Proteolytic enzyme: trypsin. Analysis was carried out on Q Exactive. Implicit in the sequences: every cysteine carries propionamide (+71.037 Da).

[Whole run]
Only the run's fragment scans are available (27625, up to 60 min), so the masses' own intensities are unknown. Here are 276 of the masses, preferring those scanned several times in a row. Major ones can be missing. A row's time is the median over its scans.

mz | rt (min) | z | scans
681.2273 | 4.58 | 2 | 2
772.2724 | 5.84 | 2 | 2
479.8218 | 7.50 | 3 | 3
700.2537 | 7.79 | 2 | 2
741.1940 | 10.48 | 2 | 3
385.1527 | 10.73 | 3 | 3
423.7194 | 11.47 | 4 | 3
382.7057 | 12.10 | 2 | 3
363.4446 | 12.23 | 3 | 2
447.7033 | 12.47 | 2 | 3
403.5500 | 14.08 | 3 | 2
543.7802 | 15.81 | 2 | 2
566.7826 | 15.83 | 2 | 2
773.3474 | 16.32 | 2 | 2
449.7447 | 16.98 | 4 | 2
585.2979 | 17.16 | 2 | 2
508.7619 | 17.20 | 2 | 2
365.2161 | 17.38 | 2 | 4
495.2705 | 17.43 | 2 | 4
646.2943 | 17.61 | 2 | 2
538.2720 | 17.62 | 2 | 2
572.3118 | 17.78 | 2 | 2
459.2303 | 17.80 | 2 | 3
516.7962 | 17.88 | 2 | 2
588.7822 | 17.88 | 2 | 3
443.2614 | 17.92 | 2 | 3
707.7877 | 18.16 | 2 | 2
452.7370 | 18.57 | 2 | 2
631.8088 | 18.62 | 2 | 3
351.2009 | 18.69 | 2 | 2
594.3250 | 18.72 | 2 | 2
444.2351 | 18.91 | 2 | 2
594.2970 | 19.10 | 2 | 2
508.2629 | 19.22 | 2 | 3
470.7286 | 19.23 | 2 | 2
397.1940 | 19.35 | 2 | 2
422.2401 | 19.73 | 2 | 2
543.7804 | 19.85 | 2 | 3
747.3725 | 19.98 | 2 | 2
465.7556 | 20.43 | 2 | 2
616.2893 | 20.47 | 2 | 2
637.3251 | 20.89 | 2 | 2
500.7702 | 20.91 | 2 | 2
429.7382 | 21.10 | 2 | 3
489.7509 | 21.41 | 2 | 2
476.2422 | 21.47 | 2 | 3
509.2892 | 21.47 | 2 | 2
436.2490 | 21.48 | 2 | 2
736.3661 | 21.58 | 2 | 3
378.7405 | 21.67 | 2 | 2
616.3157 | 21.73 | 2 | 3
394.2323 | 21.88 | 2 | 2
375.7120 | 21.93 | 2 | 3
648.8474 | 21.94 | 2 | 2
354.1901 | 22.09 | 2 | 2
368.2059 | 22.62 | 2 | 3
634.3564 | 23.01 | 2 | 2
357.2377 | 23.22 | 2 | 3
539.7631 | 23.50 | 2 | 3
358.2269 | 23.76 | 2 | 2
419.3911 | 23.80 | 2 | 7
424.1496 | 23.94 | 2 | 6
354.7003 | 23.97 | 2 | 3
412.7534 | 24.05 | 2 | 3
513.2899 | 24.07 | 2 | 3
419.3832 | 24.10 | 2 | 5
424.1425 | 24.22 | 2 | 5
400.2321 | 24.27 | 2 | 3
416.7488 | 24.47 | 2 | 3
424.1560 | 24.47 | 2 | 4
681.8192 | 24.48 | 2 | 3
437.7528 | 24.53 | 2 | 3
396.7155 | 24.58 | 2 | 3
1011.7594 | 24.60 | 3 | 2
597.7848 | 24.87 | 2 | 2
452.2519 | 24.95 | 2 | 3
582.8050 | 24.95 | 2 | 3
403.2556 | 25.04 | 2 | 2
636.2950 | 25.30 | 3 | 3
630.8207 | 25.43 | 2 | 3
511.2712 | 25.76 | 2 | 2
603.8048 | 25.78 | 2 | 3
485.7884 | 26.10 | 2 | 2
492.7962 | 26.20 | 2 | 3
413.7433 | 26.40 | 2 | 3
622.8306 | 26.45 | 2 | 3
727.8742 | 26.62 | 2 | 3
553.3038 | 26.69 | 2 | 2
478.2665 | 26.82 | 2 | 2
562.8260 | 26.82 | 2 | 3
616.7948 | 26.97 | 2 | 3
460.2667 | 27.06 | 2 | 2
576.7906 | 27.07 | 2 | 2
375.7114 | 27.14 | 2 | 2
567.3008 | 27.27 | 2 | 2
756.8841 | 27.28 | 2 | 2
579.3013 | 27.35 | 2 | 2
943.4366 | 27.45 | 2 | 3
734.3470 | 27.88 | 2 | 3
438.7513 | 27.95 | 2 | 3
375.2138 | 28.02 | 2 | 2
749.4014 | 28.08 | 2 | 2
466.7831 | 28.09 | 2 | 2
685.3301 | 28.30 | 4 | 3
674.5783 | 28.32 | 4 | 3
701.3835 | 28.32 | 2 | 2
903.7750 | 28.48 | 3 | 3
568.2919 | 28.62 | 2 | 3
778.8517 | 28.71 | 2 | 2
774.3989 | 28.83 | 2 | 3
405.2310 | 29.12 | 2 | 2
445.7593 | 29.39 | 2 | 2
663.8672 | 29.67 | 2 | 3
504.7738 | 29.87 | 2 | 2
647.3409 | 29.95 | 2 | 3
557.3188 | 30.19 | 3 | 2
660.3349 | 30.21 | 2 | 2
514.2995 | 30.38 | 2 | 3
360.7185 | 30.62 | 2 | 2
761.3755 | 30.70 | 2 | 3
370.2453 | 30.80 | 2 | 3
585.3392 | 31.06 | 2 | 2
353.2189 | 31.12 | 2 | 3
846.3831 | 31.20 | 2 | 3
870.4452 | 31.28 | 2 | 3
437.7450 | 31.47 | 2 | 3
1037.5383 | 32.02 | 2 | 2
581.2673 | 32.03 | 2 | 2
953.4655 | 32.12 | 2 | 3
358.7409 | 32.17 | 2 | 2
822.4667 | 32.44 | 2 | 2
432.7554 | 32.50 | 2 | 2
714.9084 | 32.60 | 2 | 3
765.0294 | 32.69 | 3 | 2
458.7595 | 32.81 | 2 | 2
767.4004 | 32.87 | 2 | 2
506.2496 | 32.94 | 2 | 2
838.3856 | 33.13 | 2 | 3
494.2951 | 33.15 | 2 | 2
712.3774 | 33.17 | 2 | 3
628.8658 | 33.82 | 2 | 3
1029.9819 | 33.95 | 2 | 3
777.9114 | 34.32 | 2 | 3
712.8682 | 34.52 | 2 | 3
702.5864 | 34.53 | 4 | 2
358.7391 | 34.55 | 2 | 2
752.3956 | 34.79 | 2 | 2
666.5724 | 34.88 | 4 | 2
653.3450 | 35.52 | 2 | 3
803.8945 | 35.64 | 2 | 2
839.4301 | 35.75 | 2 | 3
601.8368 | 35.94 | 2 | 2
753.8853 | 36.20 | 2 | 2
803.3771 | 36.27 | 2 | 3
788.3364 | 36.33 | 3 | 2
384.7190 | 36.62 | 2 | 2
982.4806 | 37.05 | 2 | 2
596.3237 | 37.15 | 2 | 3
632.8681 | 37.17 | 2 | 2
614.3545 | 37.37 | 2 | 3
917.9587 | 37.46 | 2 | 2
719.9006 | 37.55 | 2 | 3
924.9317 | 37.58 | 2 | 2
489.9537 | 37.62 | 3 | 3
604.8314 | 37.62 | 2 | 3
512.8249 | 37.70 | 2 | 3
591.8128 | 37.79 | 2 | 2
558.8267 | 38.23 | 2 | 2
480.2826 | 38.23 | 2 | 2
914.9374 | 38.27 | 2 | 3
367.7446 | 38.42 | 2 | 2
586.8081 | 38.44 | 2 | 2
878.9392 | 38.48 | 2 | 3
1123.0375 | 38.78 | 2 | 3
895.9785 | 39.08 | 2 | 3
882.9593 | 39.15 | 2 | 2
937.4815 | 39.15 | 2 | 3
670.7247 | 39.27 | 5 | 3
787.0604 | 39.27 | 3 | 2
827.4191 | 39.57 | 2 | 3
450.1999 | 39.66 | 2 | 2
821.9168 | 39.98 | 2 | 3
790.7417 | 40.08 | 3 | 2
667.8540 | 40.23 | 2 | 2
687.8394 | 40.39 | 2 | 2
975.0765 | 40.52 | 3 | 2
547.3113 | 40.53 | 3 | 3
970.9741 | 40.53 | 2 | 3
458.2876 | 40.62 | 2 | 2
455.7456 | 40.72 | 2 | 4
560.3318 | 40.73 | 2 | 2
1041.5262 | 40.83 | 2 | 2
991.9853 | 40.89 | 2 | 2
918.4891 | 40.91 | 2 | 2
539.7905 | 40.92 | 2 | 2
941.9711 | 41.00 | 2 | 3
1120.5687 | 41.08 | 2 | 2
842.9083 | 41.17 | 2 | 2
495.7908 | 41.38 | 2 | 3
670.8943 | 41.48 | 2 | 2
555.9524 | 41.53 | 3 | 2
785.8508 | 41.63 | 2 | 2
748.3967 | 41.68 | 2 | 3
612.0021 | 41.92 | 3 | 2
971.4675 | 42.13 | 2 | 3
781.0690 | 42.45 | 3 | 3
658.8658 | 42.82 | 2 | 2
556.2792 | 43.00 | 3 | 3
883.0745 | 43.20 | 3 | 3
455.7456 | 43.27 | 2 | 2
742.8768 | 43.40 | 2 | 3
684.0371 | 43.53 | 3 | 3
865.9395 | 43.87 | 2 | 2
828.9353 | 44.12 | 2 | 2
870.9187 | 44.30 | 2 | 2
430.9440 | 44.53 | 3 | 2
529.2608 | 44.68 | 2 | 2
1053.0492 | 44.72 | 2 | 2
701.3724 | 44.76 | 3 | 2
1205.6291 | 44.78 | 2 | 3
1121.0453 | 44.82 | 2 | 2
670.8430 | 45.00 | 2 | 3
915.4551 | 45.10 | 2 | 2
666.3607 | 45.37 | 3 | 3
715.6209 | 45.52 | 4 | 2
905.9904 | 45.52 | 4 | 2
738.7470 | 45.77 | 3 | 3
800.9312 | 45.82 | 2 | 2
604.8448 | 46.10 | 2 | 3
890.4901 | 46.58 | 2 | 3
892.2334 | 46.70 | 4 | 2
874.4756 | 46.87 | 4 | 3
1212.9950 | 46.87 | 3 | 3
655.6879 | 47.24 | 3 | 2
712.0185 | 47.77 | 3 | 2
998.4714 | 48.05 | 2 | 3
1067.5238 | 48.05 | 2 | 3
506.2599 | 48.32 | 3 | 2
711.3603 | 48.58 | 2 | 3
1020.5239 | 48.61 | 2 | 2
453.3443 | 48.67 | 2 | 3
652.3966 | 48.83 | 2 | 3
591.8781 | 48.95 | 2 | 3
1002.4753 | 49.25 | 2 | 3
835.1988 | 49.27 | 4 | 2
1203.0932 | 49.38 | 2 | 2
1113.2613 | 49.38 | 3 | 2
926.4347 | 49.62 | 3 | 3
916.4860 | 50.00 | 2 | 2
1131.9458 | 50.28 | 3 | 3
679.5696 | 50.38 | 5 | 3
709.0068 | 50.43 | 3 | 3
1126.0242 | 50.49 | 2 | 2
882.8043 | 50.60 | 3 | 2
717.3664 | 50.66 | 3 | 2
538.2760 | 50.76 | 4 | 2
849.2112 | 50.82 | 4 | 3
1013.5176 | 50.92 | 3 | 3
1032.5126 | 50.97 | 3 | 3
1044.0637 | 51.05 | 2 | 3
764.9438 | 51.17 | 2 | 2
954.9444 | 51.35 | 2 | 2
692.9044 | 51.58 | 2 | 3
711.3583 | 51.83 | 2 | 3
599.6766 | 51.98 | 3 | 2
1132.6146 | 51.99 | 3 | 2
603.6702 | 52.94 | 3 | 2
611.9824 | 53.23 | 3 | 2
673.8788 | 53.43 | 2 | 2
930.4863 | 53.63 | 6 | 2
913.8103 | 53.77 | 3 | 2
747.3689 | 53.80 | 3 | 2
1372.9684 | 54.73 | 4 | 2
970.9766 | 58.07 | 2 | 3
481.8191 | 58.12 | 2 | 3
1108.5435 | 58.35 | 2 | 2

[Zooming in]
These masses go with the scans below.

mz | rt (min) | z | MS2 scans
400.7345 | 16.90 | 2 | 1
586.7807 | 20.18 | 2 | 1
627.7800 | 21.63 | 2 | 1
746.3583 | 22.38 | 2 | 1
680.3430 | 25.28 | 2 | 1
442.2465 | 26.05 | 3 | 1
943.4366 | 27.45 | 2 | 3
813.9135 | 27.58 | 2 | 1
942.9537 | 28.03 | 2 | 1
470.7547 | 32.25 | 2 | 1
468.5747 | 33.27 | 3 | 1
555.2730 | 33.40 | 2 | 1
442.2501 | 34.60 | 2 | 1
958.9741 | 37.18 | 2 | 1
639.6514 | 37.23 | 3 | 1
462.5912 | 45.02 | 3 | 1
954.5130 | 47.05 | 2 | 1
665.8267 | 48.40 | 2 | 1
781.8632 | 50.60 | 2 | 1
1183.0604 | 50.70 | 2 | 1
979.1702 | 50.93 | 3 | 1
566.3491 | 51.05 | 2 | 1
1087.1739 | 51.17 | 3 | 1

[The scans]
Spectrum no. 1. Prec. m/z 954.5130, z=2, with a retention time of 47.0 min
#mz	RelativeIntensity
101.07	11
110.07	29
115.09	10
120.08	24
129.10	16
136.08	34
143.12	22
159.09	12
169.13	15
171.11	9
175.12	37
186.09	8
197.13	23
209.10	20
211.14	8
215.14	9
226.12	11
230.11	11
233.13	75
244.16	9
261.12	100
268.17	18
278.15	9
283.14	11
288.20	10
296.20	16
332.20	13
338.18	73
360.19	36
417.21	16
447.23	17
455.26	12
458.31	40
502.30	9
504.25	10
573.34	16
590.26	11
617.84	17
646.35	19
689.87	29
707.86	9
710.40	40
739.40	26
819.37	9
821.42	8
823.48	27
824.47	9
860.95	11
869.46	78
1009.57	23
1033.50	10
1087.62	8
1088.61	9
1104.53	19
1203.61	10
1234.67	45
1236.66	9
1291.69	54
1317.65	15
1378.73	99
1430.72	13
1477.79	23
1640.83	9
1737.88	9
Suggested sequence: GIPYVSGPQWLHDAVLR, confident, 99%
Peak identities: [(101.07, "immonium Q"), (110.07, "immonium H"), (136.08, "immonium Y"), (143.12, "a2"), (159.09, "immonium W"), (171.11, "b2"), (175.12, "y1"), (211.14, "internal IP"), (226.12, "internal PQ"), (233.13, "internal PY-CO"), (261.12, "internal PY"), (268.17, "b3"), (283.14, "internal GPQ"), (288.20, "y2"), (360.19, "internal PYV"), (447.23, "internal PYVS"), (458.31, "y4"), (504.25, "internal PYVSG"), (573.34, "y5"), (617.84, "y10²⁺"), (646.35, "y11²⁺"), (689.87, "y12²⁺"), (710.40, "y6"), (739.40, "y13²⁺"), (823.48, "y7"), (860.95, "y15-NH3²⁺"), (869.46, "y15²⁺"), (1009.57, "y8"), (1234.67, "y10"), (1291.69, "y11"), (1378.73, "y12"), (1477.79, "y13")]

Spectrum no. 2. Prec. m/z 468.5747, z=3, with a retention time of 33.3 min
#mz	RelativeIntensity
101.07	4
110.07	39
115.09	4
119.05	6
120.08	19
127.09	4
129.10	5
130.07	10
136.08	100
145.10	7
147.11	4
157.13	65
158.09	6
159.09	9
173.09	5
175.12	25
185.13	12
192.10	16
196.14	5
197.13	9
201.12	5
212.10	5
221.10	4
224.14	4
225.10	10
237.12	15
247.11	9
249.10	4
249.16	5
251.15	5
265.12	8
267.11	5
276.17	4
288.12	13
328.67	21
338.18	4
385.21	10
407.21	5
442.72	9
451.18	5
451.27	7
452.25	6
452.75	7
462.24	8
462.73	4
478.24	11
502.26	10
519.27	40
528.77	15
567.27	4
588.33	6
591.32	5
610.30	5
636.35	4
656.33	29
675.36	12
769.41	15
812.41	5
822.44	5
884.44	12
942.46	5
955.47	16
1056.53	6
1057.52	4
Suggested sequence: ALYTADLHGWTR, confident, 99%
Peak identities: [(110.07, "immonium H"), (136.08, "immonium Y"), (145.10, "internal TA-CO"), (157.13, "a2"), (158.09, "y1-NH3"), (159.09, "immonium W"), (173.09, "internal TA"), (175.12, "y1"), (185.13, "b2"), (237.12, "internal YT-CO"), (247.11, "internal YT-H2O"), (251.15, "internal LH"), (265.12, "internal YT"), (276.17, "y2"), (288.12, "internal TAD"), (328.67, "y5²⁺"), (385.21, "y6²⁺"), (442.72, "y7²⁺"), (451.18, "internal YTAD"), (462.73, "b9-H2O²⁺"), (478.24, "y8²⁺"), (502.26, "b5-H2O"), (519.27, "y4"), (528.77, "y9²⁺"), (610.30, "y10²⁺"), (656.33, "y5"), (769.41, "y6"), (884.44, "y7"), (955.47, "y8"), (1056.53, "y9")]

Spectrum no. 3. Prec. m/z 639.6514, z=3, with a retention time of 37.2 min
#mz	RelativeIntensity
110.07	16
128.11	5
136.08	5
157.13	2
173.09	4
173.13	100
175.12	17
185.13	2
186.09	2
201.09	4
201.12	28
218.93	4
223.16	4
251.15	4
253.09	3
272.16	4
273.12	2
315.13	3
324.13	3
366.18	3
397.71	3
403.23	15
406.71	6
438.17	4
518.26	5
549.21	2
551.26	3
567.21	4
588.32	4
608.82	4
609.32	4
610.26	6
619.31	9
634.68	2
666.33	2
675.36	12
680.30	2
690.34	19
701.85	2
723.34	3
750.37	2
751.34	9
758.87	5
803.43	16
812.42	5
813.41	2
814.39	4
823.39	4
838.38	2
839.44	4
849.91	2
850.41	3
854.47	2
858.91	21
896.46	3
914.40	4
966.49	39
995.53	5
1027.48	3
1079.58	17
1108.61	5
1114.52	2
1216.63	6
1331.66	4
Suggested sequence: SLAENADHIYLATDLDR, confident, 99%
Peak identities: [(110.07, "immonium H"), (136.08, "immonium Y"), (157.13, "internal LA-CO"), (173.09, "internal AT"), (173.13, "a2"), (175.12, "y1"), (185.13, "internal LA"), (186.09, "internal NA"), (201.12, "b2"), (223.16, "internal HI-CO"), (251.15, "internal HI"), (253.09, "internal DH"), (272.16, "b3"), (273.12, "y2-NH3"), (315.13, "internal AEN"), (324.13, "internal ADH"), (366.18, "internal DHI"), (403.23, "y3"), (438.17, "internal NADH"), (518.26, "y4"), (608.82, "y10²⁺"), (609.32, "y10²⁺+i"), (619.31, "y5"), (666.33, "y11²⁺"), (690.34, "y6"), (701.85, "y12²⁺"), (750.37, "y13-NH3²⁺"), (758.87, "y13²⁺"), (803.43, "y7"), (823.39, "y14²⁺"), (849.91, "y15-H2O²⁺"), (850.41, "y15-NH3²⁺"), (858.91, "y15²⁺"), (966.49, "y8"), (1079.58, "y9"), (1114.52, "b10"), (1216.63, "y10"), (1331.66, "y11")]

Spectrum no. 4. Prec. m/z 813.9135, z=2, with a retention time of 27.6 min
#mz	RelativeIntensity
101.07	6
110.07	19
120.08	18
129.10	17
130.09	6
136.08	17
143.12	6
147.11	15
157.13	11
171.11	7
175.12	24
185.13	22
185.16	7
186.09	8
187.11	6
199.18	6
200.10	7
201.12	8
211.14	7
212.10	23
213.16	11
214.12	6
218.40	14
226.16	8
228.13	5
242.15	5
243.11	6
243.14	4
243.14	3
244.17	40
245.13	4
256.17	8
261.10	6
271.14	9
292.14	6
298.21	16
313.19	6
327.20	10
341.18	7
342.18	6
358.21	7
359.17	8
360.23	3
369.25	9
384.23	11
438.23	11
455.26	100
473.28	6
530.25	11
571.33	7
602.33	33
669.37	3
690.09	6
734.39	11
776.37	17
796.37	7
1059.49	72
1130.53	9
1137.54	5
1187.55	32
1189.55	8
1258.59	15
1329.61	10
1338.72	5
Suggested sequence: ALIAAGAPADCEAQVR, fairly confident, 90%
Peak identities: [(101.07, "immonium Q"), (157.13, "a2"), (175.12, "y1"), (185.13, "b2"), (200.10, "internal AAG"), (256.17, "internal IAA"), (271.14, "internal AAGA"), (298.21, "b3"), (313.19, "internal IAAG"), (369.25, "b4"), (473.28, "y4"), (530.25, "y9²⁺"), (602.33, "y5"), (776.37, "y6"), (1059.49, "y9"), (1130.53, "y10"), (1187.55, "y11"), (1258.59, "y12"), (1329.61, "y13")]

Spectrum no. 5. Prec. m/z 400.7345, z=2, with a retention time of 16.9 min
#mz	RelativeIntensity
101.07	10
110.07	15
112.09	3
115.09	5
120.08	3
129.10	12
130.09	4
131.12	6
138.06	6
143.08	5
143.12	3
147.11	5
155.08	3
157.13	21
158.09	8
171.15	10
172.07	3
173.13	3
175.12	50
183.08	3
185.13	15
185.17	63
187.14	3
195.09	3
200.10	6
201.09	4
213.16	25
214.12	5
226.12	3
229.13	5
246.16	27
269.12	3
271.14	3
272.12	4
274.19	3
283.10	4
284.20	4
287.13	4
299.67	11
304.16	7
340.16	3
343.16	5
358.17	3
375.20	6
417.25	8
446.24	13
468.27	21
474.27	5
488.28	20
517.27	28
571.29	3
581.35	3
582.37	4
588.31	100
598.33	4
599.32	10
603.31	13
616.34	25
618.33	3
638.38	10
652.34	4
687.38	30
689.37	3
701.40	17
Suggested sequence: IAQAIER, tentative, 55%; LVAAAAER, doubtful, 30%
Peak identities, assuming the first: [(101.07, "immonium Q"), (112.09, "immonium R-NH3"), (157.13, "a2"), (158.09, "y1-NH3"), (175.12, "y1"), (185.13, "b2"), (271.14, "internal AQA"), (287.13, "y2-NH3"), (299.67, "y5-H2O²⁺"), (304.16, "y2"), (417.25, "y3"), (488.28, "y4"), (598.33, "y5-H2O"), (599.32, "y5-NH3"), (616.34, "y5"), (687.38, "y6")]

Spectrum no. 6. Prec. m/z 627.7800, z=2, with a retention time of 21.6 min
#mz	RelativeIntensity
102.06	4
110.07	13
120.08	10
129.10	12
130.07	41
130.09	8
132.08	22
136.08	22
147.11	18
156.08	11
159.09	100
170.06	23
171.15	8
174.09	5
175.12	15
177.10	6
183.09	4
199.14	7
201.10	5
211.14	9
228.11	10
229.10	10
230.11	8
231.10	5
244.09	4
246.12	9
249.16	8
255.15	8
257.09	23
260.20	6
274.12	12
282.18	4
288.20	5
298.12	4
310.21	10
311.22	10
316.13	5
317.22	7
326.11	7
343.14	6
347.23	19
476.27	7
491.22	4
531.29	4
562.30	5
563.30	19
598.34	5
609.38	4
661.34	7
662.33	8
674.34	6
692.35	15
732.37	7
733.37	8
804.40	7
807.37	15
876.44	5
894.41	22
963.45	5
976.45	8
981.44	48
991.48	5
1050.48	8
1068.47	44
Suggested sequence: WSSSDESESLK, confident, 99%
Peak identities: [(102.06, "immonium E"), (129.10, "y1-H2O"), (130.09, "y1-NH3"), (147.11, "y1"), (159.09, "immonium W"), (246.12, "a2"), (260.20, "y2"), (274.12, "b2"), (343.14, "b3-H2O"), (347.23, "y3"), (476.27, "y4"), (491.22, "y9²⁺"), (563.30, "y5"), (674.34, "y6-H2O"), (692.35, "y6"), (807.37, "y7"), (894.41, "y8"), (981.44, "y9"), (1068.47, "y10")]

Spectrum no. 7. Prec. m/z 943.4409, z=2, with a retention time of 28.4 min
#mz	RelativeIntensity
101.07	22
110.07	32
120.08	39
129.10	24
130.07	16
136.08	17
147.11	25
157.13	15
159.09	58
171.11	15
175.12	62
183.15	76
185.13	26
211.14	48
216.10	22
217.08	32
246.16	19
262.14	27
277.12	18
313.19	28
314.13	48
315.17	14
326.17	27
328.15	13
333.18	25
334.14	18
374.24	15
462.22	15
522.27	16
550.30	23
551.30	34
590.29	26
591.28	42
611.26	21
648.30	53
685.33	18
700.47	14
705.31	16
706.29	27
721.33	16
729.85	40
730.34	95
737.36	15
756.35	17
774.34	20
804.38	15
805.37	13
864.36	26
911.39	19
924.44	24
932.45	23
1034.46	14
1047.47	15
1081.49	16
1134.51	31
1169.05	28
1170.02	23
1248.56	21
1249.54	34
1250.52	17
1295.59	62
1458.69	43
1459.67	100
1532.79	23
Suggested sequence: SEPLPLDSN[+0.9840]QVNSEEAR, fairly confident, 90%; SEPLPLDSNQVN[+0.9840]SEEAR, doubtful, 5%
Peak identities, assuming the first: [(101.07, "immonium Q"), (175.12, "y1"), (217.08, "b2"), (246.16, "y2"), (314.13, "b3"), (326.17, "internal PLD"), (591.28, "y5"), (705.31, "y6"), (721.33, "y13-H2O²⁺"), (730.34, "y13²⁺"), (804.38, "y7"), (932.45, "y8"), (1047.47, "y9"), (1134.51, "y10"), (1249.54, "y11"), (1295.59, "b12"), (1459.67, "y13")]

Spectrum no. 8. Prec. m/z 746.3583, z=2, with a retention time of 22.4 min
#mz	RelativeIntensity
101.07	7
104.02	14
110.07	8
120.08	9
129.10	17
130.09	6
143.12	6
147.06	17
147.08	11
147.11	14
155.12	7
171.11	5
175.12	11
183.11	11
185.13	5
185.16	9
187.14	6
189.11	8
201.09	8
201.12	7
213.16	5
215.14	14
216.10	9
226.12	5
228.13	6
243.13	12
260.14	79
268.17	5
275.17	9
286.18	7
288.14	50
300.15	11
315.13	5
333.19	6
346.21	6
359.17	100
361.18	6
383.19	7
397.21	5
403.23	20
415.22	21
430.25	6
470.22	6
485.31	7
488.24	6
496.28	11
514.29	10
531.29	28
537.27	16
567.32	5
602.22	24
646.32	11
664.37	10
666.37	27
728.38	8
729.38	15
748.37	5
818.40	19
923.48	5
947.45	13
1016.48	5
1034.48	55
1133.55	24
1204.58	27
Suggested sequence: CLAVSEATDGAGAGAK, confident, 99%
Peak identities: [(129.10, "y1-H2O"), (130.09, "y1-NH3"), (143.12, "internal AV-CO"), (147.06, "a1"), (147.11, "y1"), (171.11, "internal AV"), (185.13, "internal LA"), (201.09, "internal EA"), (201.12, "y2-NH3"), (260.14, "a2"), (275.17, "y3"), (288.14, "b2"), (346.21, "y4"), (359.17, "b3"), (403.23, "y5"), (531.29, "y7"), (646.32, "y8"), (818.40, "y10"), (947.45, "y11"), (1016.48, "y12-H2O"), (1034.48, "y12"), (1133.55, "y13"), (1204.58, "y14")]

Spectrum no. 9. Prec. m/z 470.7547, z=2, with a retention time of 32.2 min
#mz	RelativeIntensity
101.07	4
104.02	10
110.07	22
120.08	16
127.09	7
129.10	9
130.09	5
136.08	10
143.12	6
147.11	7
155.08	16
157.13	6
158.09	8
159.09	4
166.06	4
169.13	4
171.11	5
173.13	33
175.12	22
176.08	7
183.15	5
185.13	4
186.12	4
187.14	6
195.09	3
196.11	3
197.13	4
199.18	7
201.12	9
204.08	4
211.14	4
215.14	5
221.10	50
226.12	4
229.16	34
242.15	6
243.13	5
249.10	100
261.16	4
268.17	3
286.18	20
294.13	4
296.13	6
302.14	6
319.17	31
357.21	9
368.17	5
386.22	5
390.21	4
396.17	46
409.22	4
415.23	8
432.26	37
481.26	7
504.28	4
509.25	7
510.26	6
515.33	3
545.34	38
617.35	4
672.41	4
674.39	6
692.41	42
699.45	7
Suggested sequence: [-17.0265]-QHFLLGSR, confident, 99%
Peak identities: [(101.07, "immonium Q"), (110.07, "immonium H"), (120.08, "immonium F"), (143.12, "internal LG-CO"), (158.09, "y1-NH3"), (171.11, "internal LG"), (175.12, "y1"), (221.10, "a2"), (249.10, "b2"), (261.16, "internal FL"), (302.14, "y3-NH3"), (319.17, "y3"), (368.17, "a3"), (396.17, "b3"), (415.23, "y7²⁺"), (432.26, "y4"), (481.26, "a4"), (509.25, "b4"), (545.34, "y5"), (692.41, "y6")]

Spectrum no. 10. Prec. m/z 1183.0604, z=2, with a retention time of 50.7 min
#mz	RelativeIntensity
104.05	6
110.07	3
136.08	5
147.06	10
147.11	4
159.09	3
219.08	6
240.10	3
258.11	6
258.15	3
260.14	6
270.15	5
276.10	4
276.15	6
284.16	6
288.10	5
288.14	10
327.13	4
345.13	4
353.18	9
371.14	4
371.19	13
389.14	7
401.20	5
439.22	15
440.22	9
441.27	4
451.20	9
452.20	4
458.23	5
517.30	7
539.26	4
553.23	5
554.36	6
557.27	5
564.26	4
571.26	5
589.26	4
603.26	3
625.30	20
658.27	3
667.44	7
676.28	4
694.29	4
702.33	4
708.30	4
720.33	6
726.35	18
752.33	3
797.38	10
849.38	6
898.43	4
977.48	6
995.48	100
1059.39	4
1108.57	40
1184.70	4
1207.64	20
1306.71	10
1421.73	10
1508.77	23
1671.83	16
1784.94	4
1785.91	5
Suggested sequence: MSSTCLYSDVVLPTATWYEK, confident, 99%
Peak identities: [(104.05, "immonium M"), (136.08, "immonium Y"), (147.11, "y1"), (159.09, "immonium W"), (219.08, "b2"), (258.15, "y2-H2O"), (260.14, "internal CL-CO"), (270.15, "internal PTA"), (276.10, "internal TC"), (276.15, "y2"), (288.10, "b3-H2O"), (288.14, "internal CL"), (371.19, "internal PTAT"), (439.22, "y3"), (451.20, "internal CLY"), (557.27, "internal PTATW"), (625.30, "y4"), (676.28, "b6-H2O"), (694.29, "b6"), (720.33, "internal PTATWY"), (726.35, "y5"), (797.38, "y6"), (898.43, "y7"), (977.48, "y8-H2O"), (995.48, "y8"), (1108.57, "y9"), (1207.64, "y10"), (1306.71, "y11"), (1421.73, "y12"), (1508.77, "y13"), (1671.83, "y14")]

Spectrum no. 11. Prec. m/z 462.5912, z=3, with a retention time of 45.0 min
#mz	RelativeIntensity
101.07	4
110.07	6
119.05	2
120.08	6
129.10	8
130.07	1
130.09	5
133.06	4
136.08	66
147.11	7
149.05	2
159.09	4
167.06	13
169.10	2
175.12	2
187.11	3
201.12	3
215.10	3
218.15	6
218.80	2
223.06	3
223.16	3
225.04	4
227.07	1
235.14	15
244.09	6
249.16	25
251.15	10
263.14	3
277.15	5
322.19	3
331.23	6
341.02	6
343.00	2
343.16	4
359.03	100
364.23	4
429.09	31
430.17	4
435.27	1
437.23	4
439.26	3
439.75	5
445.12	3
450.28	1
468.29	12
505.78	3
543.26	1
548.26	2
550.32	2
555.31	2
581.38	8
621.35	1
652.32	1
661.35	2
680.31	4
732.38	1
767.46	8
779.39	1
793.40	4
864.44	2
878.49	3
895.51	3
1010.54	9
Suggested sequence: LYVDQWLHLAK, confident, 99%
Peak identities: [(101.07, "immonium Q"), (110.07, "immonium H"), (129.10, "y1-H2O"), (130.09, "y1-NH3"), (136.08, "immonium Y"), (147.11, "y1"), (159.09, "immonium W"), (201.12, "y2-NH3"), (218.15, "y2"), (249.16, "a2"), (277.15, "b2"), (322.19, "internal HLA"), (331.23, "y3"), (343.16, "internal VDQ"), (364.23, "internal LHL"), (430.17, "internal DQW"), (435.27, "internal LHLA"), (437.23, "internal WLH"), (439.75, "y7-NH3²⁺"), (450.28, "y4-H2O"), (468.29, "y4"), (505.78, "y8²⁺"), (543.26, "internal DQWL"), (550.32, "internal WLHL"), (555.31, "y9²⁺"), (581.38, "y5"), (767.46, "y6"), (878.49, "y7-NH3"), (895.51, "y7"), (1010.54, "y8")]

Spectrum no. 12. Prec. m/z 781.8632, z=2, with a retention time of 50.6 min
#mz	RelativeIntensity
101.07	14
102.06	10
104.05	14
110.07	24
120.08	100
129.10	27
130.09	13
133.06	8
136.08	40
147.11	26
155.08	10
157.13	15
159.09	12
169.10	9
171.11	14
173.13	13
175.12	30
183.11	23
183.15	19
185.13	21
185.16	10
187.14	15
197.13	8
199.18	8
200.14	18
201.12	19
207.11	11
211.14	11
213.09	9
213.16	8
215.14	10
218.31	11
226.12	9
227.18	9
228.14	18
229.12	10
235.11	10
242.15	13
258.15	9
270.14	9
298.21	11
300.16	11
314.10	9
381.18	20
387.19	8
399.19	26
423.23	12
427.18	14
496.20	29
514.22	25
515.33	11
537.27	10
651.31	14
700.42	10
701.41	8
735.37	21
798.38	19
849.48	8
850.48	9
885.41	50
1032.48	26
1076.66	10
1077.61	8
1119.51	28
Suggested sequence: QDSLSFSFNNFEK, confident, 99%
Peak identities: [(101.07, "a1"), (102.06, "immonium E"), (120.08, "immonium F"), (129.10, "y1-H2O"), (130.09, "y1-NH3"), (147.11, "y1"), (258.15, "y2-H2O"), (314.10, "b3-NH3"), (423.23, "y3"), (427.18, "b4-NH3"), (514.22, "b5-NH3"), (537.27, "y4"), (651.31, "y5"), (798.38, "y6"), (885.41, "y7"), (1032.48, "y8"), (1119.51, "y9")]

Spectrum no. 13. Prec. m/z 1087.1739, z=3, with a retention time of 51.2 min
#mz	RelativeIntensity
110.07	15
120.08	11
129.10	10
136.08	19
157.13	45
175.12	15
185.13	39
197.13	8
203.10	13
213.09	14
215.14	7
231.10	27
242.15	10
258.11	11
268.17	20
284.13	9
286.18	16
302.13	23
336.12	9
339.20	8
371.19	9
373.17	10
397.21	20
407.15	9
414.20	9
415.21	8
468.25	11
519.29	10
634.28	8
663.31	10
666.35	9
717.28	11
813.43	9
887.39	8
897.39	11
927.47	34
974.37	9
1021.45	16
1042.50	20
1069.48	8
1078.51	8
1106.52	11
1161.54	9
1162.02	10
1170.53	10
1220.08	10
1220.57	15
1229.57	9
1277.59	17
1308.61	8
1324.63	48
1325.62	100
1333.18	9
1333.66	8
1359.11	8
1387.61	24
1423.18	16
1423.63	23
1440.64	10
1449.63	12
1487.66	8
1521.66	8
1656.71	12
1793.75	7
Suggested sequence: no confident match

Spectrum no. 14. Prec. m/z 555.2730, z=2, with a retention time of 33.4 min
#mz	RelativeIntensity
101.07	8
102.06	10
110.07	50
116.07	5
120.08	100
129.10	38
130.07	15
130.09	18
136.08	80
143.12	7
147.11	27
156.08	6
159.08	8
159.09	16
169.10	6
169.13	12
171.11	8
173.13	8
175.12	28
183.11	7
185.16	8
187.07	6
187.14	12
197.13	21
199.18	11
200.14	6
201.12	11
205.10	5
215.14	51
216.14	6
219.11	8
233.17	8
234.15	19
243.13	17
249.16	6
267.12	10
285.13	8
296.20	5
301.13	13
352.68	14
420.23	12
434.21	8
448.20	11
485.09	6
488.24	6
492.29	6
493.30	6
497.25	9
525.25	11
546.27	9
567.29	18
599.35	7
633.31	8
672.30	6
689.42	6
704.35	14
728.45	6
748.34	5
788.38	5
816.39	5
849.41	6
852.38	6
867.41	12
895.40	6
Suggested sequence: ELYHFWSK, fairly confident, 95%
Peak identities: [(102.06, "a1"), (110.07, "immonium H"), (120.08, "immonium F"), (129.10, "y1-H2O"), (130.09, "y1-NH3"), (136.08, "immonium Y"), (147.11, "y1"), (159.09, "immonium W"), (215.14, "a2"), (216.14, "y2-H2O"), (234.15, "y2"), (243.13, "b2"), (301.13, "internal YH"), (352.68, "y5²⁺"), (420.23, "y3"), (434.21, "y6²⁺"), (448.20, "internal YHF"), (525.25, "b4-H2O"), (546.27, "parent-H2O²⁺"), (567.29, "y4"), (704.35, "y5"), (849.41, "y6-H2O"), (867.41, "y6")]

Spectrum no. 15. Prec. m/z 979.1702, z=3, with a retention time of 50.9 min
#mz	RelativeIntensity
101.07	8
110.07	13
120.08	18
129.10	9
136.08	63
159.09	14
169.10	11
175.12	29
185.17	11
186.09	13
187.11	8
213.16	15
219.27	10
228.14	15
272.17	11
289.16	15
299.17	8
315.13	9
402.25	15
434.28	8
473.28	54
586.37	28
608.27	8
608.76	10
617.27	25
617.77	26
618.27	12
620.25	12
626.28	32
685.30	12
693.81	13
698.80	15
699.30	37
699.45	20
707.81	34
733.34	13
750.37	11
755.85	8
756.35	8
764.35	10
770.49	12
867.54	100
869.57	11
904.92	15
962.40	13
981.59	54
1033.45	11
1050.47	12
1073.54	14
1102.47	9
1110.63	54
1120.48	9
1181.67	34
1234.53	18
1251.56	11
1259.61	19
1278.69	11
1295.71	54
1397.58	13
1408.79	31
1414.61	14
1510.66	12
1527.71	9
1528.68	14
Suggested sequence: QGQWHINDASNYLLNAENPALIALNR, confident, 99%
Peak identities: [(101.07, "a1"), (110.07, "immonium H"), (136.08, "immonium Y"), (159.09, "immonium W"), (169.10, "internal PA"), (175.12, "y1"), (186.09, "b2"), (228.14, "internal IN"), (289.16, "y2"), (299.17, "internal LNA"), (315.13, "internal NAE"), (402.25, "y3"), (434.28, "y8²⁺"), (473.28, "y4"), (586.37, "y5"), (617.27, "b11-H2O²⁺"), (617.77, "b11-H2O²⁺+i"), (620.25, "b5-NH3"), (626.28, "b11²⁺"), (698.80, "b12-H2O²⁺"), (699.30, "b12-NH3²⁺"), (699.45, "y6"), (707.81, "b12²⁺"), (733.34, "b6-NH3"), (750.37, "b6"), (755.85, "b13-NH3²⁺"), (756.35, "b13-NH3²⁺+i"), (764.35, "b13²⁺"), (770.49, "y7"), (867.54, "y8"), (904.92, "b16-NH3²⁺"), (981.59, "y9"), (1033.45, "b9-NH3"), (1110.63, "y10"), (1120.48, "b10-NH3"), (1181.67, "y11"), (1234.53, "b11-NH3"), (1251.56, "b11"), (1278.69, "y12-NH3"), (1295.71, "y12"), (1397.58, "b12-NH3"), (1408.79, "y13"), (1414.61, "b12"), (1510.66, "b13-NH3"), (1527.71, "b13")]

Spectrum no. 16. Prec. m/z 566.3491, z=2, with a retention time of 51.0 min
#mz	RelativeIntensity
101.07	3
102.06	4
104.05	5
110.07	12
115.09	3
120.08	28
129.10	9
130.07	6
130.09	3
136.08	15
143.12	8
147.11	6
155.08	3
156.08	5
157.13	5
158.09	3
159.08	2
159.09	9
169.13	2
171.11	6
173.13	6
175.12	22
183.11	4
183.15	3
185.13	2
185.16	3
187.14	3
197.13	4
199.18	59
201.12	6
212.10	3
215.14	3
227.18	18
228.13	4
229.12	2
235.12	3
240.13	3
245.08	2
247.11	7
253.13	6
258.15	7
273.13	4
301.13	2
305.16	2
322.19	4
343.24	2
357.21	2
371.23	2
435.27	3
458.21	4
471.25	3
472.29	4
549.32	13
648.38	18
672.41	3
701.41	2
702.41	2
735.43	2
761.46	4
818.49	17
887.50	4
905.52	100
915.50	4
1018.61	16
Suggested sequence: ILSGLVNIFR, confident, 99%
Peak identities: [(120.08, "immonium F"), (143.12, "internal GL-CO"), (158.09, "y1-NH3"), (171.11, "internal GL"), (173.13, "internal LS-CO"), (175.12, "y1"), (183.11, "internal LS-H2O"), (199.18, "a2"), (201.12, "internal LS"), (227.18, "b2"), (228.13, "internal NI"), (240.13, "internal LSG-H2O"), (258.15, "internal LSG"), (305.16, "y2-NH3"), (322.19, "y2"), (343.24, "a4"), (357.21, "internal SGLV"), (371.23, "b4"), (435.27, "y3"), (549.32, "y4"), (648.38, "y5"), (761.46, "y6"), (818.49, "y7"), (905.52, "y8"), (1018.61, "y9")]

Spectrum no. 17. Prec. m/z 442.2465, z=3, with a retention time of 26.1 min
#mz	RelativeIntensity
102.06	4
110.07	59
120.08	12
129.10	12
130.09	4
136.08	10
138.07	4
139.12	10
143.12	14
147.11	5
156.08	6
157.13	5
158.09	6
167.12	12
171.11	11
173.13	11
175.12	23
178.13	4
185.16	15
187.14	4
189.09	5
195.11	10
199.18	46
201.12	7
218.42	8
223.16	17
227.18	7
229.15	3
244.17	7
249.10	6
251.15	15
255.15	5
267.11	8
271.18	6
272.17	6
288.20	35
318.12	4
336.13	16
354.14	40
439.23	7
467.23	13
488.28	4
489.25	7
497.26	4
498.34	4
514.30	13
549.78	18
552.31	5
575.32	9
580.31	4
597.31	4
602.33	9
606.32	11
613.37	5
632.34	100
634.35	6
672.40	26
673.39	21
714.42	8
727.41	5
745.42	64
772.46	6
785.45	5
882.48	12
Suggested sequence: LLSEHLGSAEIR, confident, 99%
Peak identities: [(102.06, "immonium E"), (110.07, "immonium H"), (143.12, "internal LG-CO"), (158.09, "y1-NH3"), (171.11, "internal LG"), (173.13, "internal LS-CO"), (175.12, "y1"), (199.18, "a2"), (201.12, "internal LS"), (223.16, "internal HL-CO"), (227.18, "b2"), (249.10, "internal EH-H2O"), (251.15, "internal HL"), (267.11, "internal EH"), (271.18, "y2-NH3"), (288.20, "y2"), (336.13, "internal SEH-H2O"), (354.14, "internal SEH"), (467.23, "internal LSEH"), (488.28, "y4"), (497.26, "y9-H2O²⁺"), (549.78, "y10²⁺"), (552.31, "a5"), (575.32, "y5"), (580.31, "b5"), (597.31, "y11-H2O²⁺"), (606.32, "y11²⁺"), (632.34, "y6"), (727.41, "y7-H2O"), (745.42, "y7"), (882.48, "y8")]

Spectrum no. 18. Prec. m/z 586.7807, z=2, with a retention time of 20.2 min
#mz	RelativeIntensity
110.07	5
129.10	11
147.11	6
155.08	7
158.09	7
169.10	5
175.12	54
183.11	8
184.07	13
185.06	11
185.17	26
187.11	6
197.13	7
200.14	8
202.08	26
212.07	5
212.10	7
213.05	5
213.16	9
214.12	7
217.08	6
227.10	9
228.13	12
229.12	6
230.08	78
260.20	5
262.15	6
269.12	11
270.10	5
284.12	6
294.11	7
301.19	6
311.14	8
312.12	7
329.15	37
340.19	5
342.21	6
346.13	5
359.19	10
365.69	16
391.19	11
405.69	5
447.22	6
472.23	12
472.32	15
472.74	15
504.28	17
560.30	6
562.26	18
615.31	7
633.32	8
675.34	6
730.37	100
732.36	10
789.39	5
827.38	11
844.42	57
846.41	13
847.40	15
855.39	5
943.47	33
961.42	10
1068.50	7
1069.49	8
Suggested sequence: NDVNPEITDR, confident, 99%
Peak identities: [(158.09, "y1-NH3"), (175.12, "y1"), (202.08, "a2"), (212.07, "b2-H2O"), (212.10, "internal NP"), (213.05, "b2-NH3"), (214.12, "internal VN"), (217.08, "internal TD"), (227.10, "internal PE"), (230.08, "b2"), (311.14, "b3-H2O"), (312.12, "b3-NH3"), (329.15, "b3"), (340.19, "internal PEI"), (365.69, "y6²⁺"), (391.19, "y3"), (504.28, "y4"), (615.31, "y5-H2O"), (633.32, "y5"), (730.37, "y6"), (827.38, "y7-NH3"), (844.42, "y7")]

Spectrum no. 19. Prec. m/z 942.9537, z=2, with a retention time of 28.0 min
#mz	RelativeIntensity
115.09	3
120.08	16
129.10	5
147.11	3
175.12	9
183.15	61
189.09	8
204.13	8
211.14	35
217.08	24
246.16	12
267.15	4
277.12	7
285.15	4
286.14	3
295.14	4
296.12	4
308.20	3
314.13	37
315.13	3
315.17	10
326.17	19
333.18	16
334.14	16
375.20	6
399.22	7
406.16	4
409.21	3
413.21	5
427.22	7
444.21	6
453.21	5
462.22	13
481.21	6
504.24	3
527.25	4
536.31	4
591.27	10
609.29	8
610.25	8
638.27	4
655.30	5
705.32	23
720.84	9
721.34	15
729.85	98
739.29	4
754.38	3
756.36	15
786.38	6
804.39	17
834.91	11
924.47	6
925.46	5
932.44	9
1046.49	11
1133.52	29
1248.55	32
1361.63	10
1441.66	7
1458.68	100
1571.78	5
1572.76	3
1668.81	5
Compared with scan 7, this peptide measures about 0.97 Da lighter. The peaks in common include scan 7's b2, b3, y1, y2, y5, y6, y7 and y8. Shifted by that mass, divided by the ion's charge: scan 7's y9 to 1046.49, y10 to 1133.52, y11 to 1248.55, y13 to 1458.68, y13²⁺ to 729.85.
Suggested sequence: SEPLPLDSNQVNSEEAR, confident, 99%
Peak identities: [(175.12, "y1"), (183.15, "internal PL-CO"), (189.09, "a2"), (211.14, "internal PL"), (217.08, "b2"), (246.16, "y2"), (286.14, "a3"), (296.12, "b3-H2O"), (308.20, "internal PLP"), (314.13, "b3"), (326.17, "internal PLD"), (375.20, "y3"), (399.22, "a4"), (409.21, "b4-H2O"), (413.21, "internal PLDS"), (427.22, "b4"), (504.24, "y4"), (527.25, "internal PLDSN"), (536.31, "internal PLPLD"), (591.27, "y5"), (655.30, "internal PLDSNQ"), (705.32, "y6"), (720.84, "y13-H2O²⁺"), (721.34, "y13-NH3²⁺"), (729.85, "y13²⁺"), (786.38, "y14²⁺"), (804.39, "y7"), (834.91, "y15²⁺"), (932.44, "y8"), (1046.49, "y9"), (1133.52, "y10"), (1248.55, "y11"), (1361.63, "y12"), (1441.66, "y13-NH3"), (1458.68, "y13"), (1571.78, "y14"), (1668.81, "y15")]

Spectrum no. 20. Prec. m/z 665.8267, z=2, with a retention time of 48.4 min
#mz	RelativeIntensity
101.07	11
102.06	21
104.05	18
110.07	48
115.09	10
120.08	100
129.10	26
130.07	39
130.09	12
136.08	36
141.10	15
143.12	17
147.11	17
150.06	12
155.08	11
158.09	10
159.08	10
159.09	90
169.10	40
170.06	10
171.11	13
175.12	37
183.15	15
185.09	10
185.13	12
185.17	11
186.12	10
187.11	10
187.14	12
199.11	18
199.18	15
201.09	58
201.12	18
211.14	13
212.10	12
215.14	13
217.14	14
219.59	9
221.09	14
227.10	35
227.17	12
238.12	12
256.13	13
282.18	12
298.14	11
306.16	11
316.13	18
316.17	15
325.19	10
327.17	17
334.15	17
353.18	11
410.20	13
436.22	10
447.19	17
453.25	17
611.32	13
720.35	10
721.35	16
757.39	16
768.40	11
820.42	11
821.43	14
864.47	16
Suggested sequence: ASPALGNPAFWEA, tentative, 45%; another sequence or form, tentative, 55%
Peak identities: [(102.06, "immonium E"), (120.08, "immonium F"), (159.08, "b2"), (159.09, "immonium W"), (201.09, "y2-H2O"), (238.12, "b3-H2O"), (256.13, "b3"), (282.18, "internal PAL"), (316.17, "internal PAF"), (327.17, "b4"), (453.25, "internal PALGN"), (611.32, "b7")]

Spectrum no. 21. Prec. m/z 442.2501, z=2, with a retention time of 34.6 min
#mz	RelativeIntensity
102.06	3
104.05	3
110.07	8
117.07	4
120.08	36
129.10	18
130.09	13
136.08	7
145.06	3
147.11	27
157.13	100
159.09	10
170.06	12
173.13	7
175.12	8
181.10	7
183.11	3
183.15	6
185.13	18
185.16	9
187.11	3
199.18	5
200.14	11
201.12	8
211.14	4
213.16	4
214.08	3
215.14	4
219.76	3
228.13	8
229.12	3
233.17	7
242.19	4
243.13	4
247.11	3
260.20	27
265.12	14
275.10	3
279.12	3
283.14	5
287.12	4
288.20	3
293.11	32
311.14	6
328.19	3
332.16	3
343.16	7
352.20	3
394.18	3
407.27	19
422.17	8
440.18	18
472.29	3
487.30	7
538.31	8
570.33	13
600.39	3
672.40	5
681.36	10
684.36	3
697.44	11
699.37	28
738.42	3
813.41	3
Suggested sequence: AIEYFLK, confident, 99%
Peak identities: [(102.06, "immonium E"), (120.08, "immonium F"), (129.10, "y1-H2O"), (130.09, "y1-NH3"), (136.08, "immonium Y"), (147.11, "y1"), (157.13, "a2"), (185.13, "b2"), (215.14, "internal IE-CO"), (242.19, "y2-H2O"), (243.13, "internal IE"), (260.20, "y2"), (265.12, "internal EY-CO"), (275.10, "internal EY-H2O"), (283.14, "internal YF-CO"), (293.11, "internal EY"), (311.14, "internal YF"), (407.27, "y3"), (422.17, "internal EYF-H2O"), (440.18, "internal EYF"), (570.33, "y4"), (681.36, "y5-H2O"), (699.37, "y5")]

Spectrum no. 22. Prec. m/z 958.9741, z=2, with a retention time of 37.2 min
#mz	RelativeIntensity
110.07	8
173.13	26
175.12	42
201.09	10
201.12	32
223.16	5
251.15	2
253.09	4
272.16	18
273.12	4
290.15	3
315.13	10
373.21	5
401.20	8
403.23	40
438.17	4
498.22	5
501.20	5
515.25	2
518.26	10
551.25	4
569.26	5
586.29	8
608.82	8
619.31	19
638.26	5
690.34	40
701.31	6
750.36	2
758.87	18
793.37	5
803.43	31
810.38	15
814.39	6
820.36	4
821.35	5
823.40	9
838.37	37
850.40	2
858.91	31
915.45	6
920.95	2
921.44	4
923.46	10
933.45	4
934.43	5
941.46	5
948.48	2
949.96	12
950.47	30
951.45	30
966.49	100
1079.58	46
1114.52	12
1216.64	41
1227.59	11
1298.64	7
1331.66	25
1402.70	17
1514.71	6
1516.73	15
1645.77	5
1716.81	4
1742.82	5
Same neutral mass as scan 3, at another charge and at about the same time. The peaks in common include scan 3's y8, y9, y10, y10²⁺, y11, y13²⁺, y14²⁺ and y15²⁺.
Suggested sequence: SLAENADHIYLATDLDR, confident, 99%
Peak identities: [(110.07, "immonium H"), (173.13, "a2"), (175.12, "y1"), (201.09, "internal AE"), (201.12, "b2"), (223.16, "internal HI-CO"), (251.15, "internal HI"), (253.09, "internal DH"), (272.16, "b3"), (273.12, "y2-NH3"), (290.15, "y2"), (315.13, "internal AEN"), (373.21, "a4"), (401.20, "b4"), (403.23, "y3"), (438.17, "internal NADH"), (498.22, "b5-NH3"), (515.25, "b5"), (518.26, "y4"), (569.26, "b6-NH3"), (586.29, "b6"), (608.82, "y10²⁺"), (619.31, "y5"), (690.34, "y6"), (701.31, "b7"), (750.36, "y13-NH3²⁺"), (758.87, "y13²⁺"), (803.43, "y7"), (810.38, "a8"), (820.36, "b8-H2O"), (821.35, "b8-NH3"), (823.40, "y14²⁺"), (838.37, "b8"), (850.40, "y15-NH3²⁺"), (858.91, "y15²⁺"), (915.45, "y16²⁺"), (923.46, "a9"), (933.45, "b9-H2O"), (934.43, "b9-NH3"), (948.48, "y8-H2O"), (949.96, "parent-H2O²⁺"), (950.47, "parent-NH3²⁺"), (951.45, "b9"), (966.49, "y8"), (1079.58, "y9"), (1114.52, "b10"), (1216.64, "y10"), (1227.59, "b11"), (1298.64, "b12"), (1331.66, "y11"), (1402.70, "y12"), (1514.71, "b14"), (1516.73, "y13"), (1645.77, "y14"), (1716.81, "y15"), (1742.82, "b16")]

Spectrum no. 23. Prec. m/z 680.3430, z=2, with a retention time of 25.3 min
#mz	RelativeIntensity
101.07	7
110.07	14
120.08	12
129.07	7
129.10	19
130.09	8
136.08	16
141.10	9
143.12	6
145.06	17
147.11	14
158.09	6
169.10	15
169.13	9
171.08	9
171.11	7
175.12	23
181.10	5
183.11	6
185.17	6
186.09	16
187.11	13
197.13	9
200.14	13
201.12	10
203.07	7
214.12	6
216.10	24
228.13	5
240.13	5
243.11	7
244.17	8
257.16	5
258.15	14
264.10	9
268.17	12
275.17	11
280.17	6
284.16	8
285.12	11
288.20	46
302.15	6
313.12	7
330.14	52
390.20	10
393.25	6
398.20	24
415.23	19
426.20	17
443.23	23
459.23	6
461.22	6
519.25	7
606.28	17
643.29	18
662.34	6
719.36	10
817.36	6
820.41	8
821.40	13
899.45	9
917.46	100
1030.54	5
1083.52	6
Suggested sequence: SGANIPTLSEDQK, confident, 99%
Peak identities: [(101.07, "immonium Q"), (129.07, "internal GA"), (129.10, "y1-H2O"), (130.09, "y1-NH3"), (145.06, "b2"), (147.11, "y1"), (158.09, "internal AN-CO"), (183.11, "internal LS-H2O"), (186.09, "internal AN"), (200.14, "internal NI-CO"), (201.12, "internal LS"), (216.10, "b3"), (228.13, "internal NI"), (243.11, "internal GAN"), (257.16, "y2-H2O"), (258.15, "y2-NH3"), (275.17, "y2"), (302.15, "a4"), (313.12, "b4-NH3"), (330.14, "b4"), (390.20, "y3"), (415.23, "a5"), (426.20, "b5-NH3"), (443.23, "b5"), (606.28, "y5"), (643.29, "internal PTLSED"), (719.36, "y6"), (820.41, "y7"), (899.45, "y8-H2O"), (917.46, "y8"), (1030.54, "y9")]

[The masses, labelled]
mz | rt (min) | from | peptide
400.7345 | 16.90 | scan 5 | IAQAIER (uncertain)
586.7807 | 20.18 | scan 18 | NDVNPEITDR
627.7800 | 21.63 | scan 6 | WSSSDESESLK
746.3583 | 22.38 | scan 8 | CLAVSEATDGAGAGAK
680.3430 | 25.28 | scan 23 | SGANIPTLSEDQK
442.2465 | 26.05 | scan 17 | LLSEHLGSAEIR
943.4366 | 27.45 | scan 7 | SEPLPLDSN[+0.9840]QVNSEEAR (site uncertain)
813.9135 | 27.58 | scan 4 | ALIAAGAPADCEAQVR
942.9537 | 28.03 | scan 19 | SEPLPLDSNQVNSEEAR
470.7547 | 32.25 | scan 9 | [-17.0265]-QHFLLGSR
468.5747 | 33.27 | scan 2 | ALYTADLHGWTR
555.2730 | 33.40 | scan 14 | ELYHFWSK
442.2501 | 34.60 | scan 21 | AIEYFLK
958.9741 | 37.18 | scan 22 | SLAENADHIYLATDLDR
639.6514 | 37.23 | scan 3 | SLAENADHIYLATDLDR
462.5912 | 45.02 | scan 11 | LYVDQWLHLAK
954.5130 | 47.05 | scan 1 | GIPYVSGPQWLHDAVLR
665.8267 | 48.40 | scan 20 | ASPALGNPAFWEA (only a guess)
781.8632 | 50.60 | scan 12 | QDSLSFSFNNFEK
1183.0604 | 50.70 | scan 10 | MSSTCLYSDVVLPTATWYEK
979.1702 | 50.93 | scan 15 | QGQWHINDASNYLLNAENPALIALNR
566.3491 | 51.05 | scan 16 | ILSGLVNIFR
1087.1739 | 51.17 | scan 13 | unknown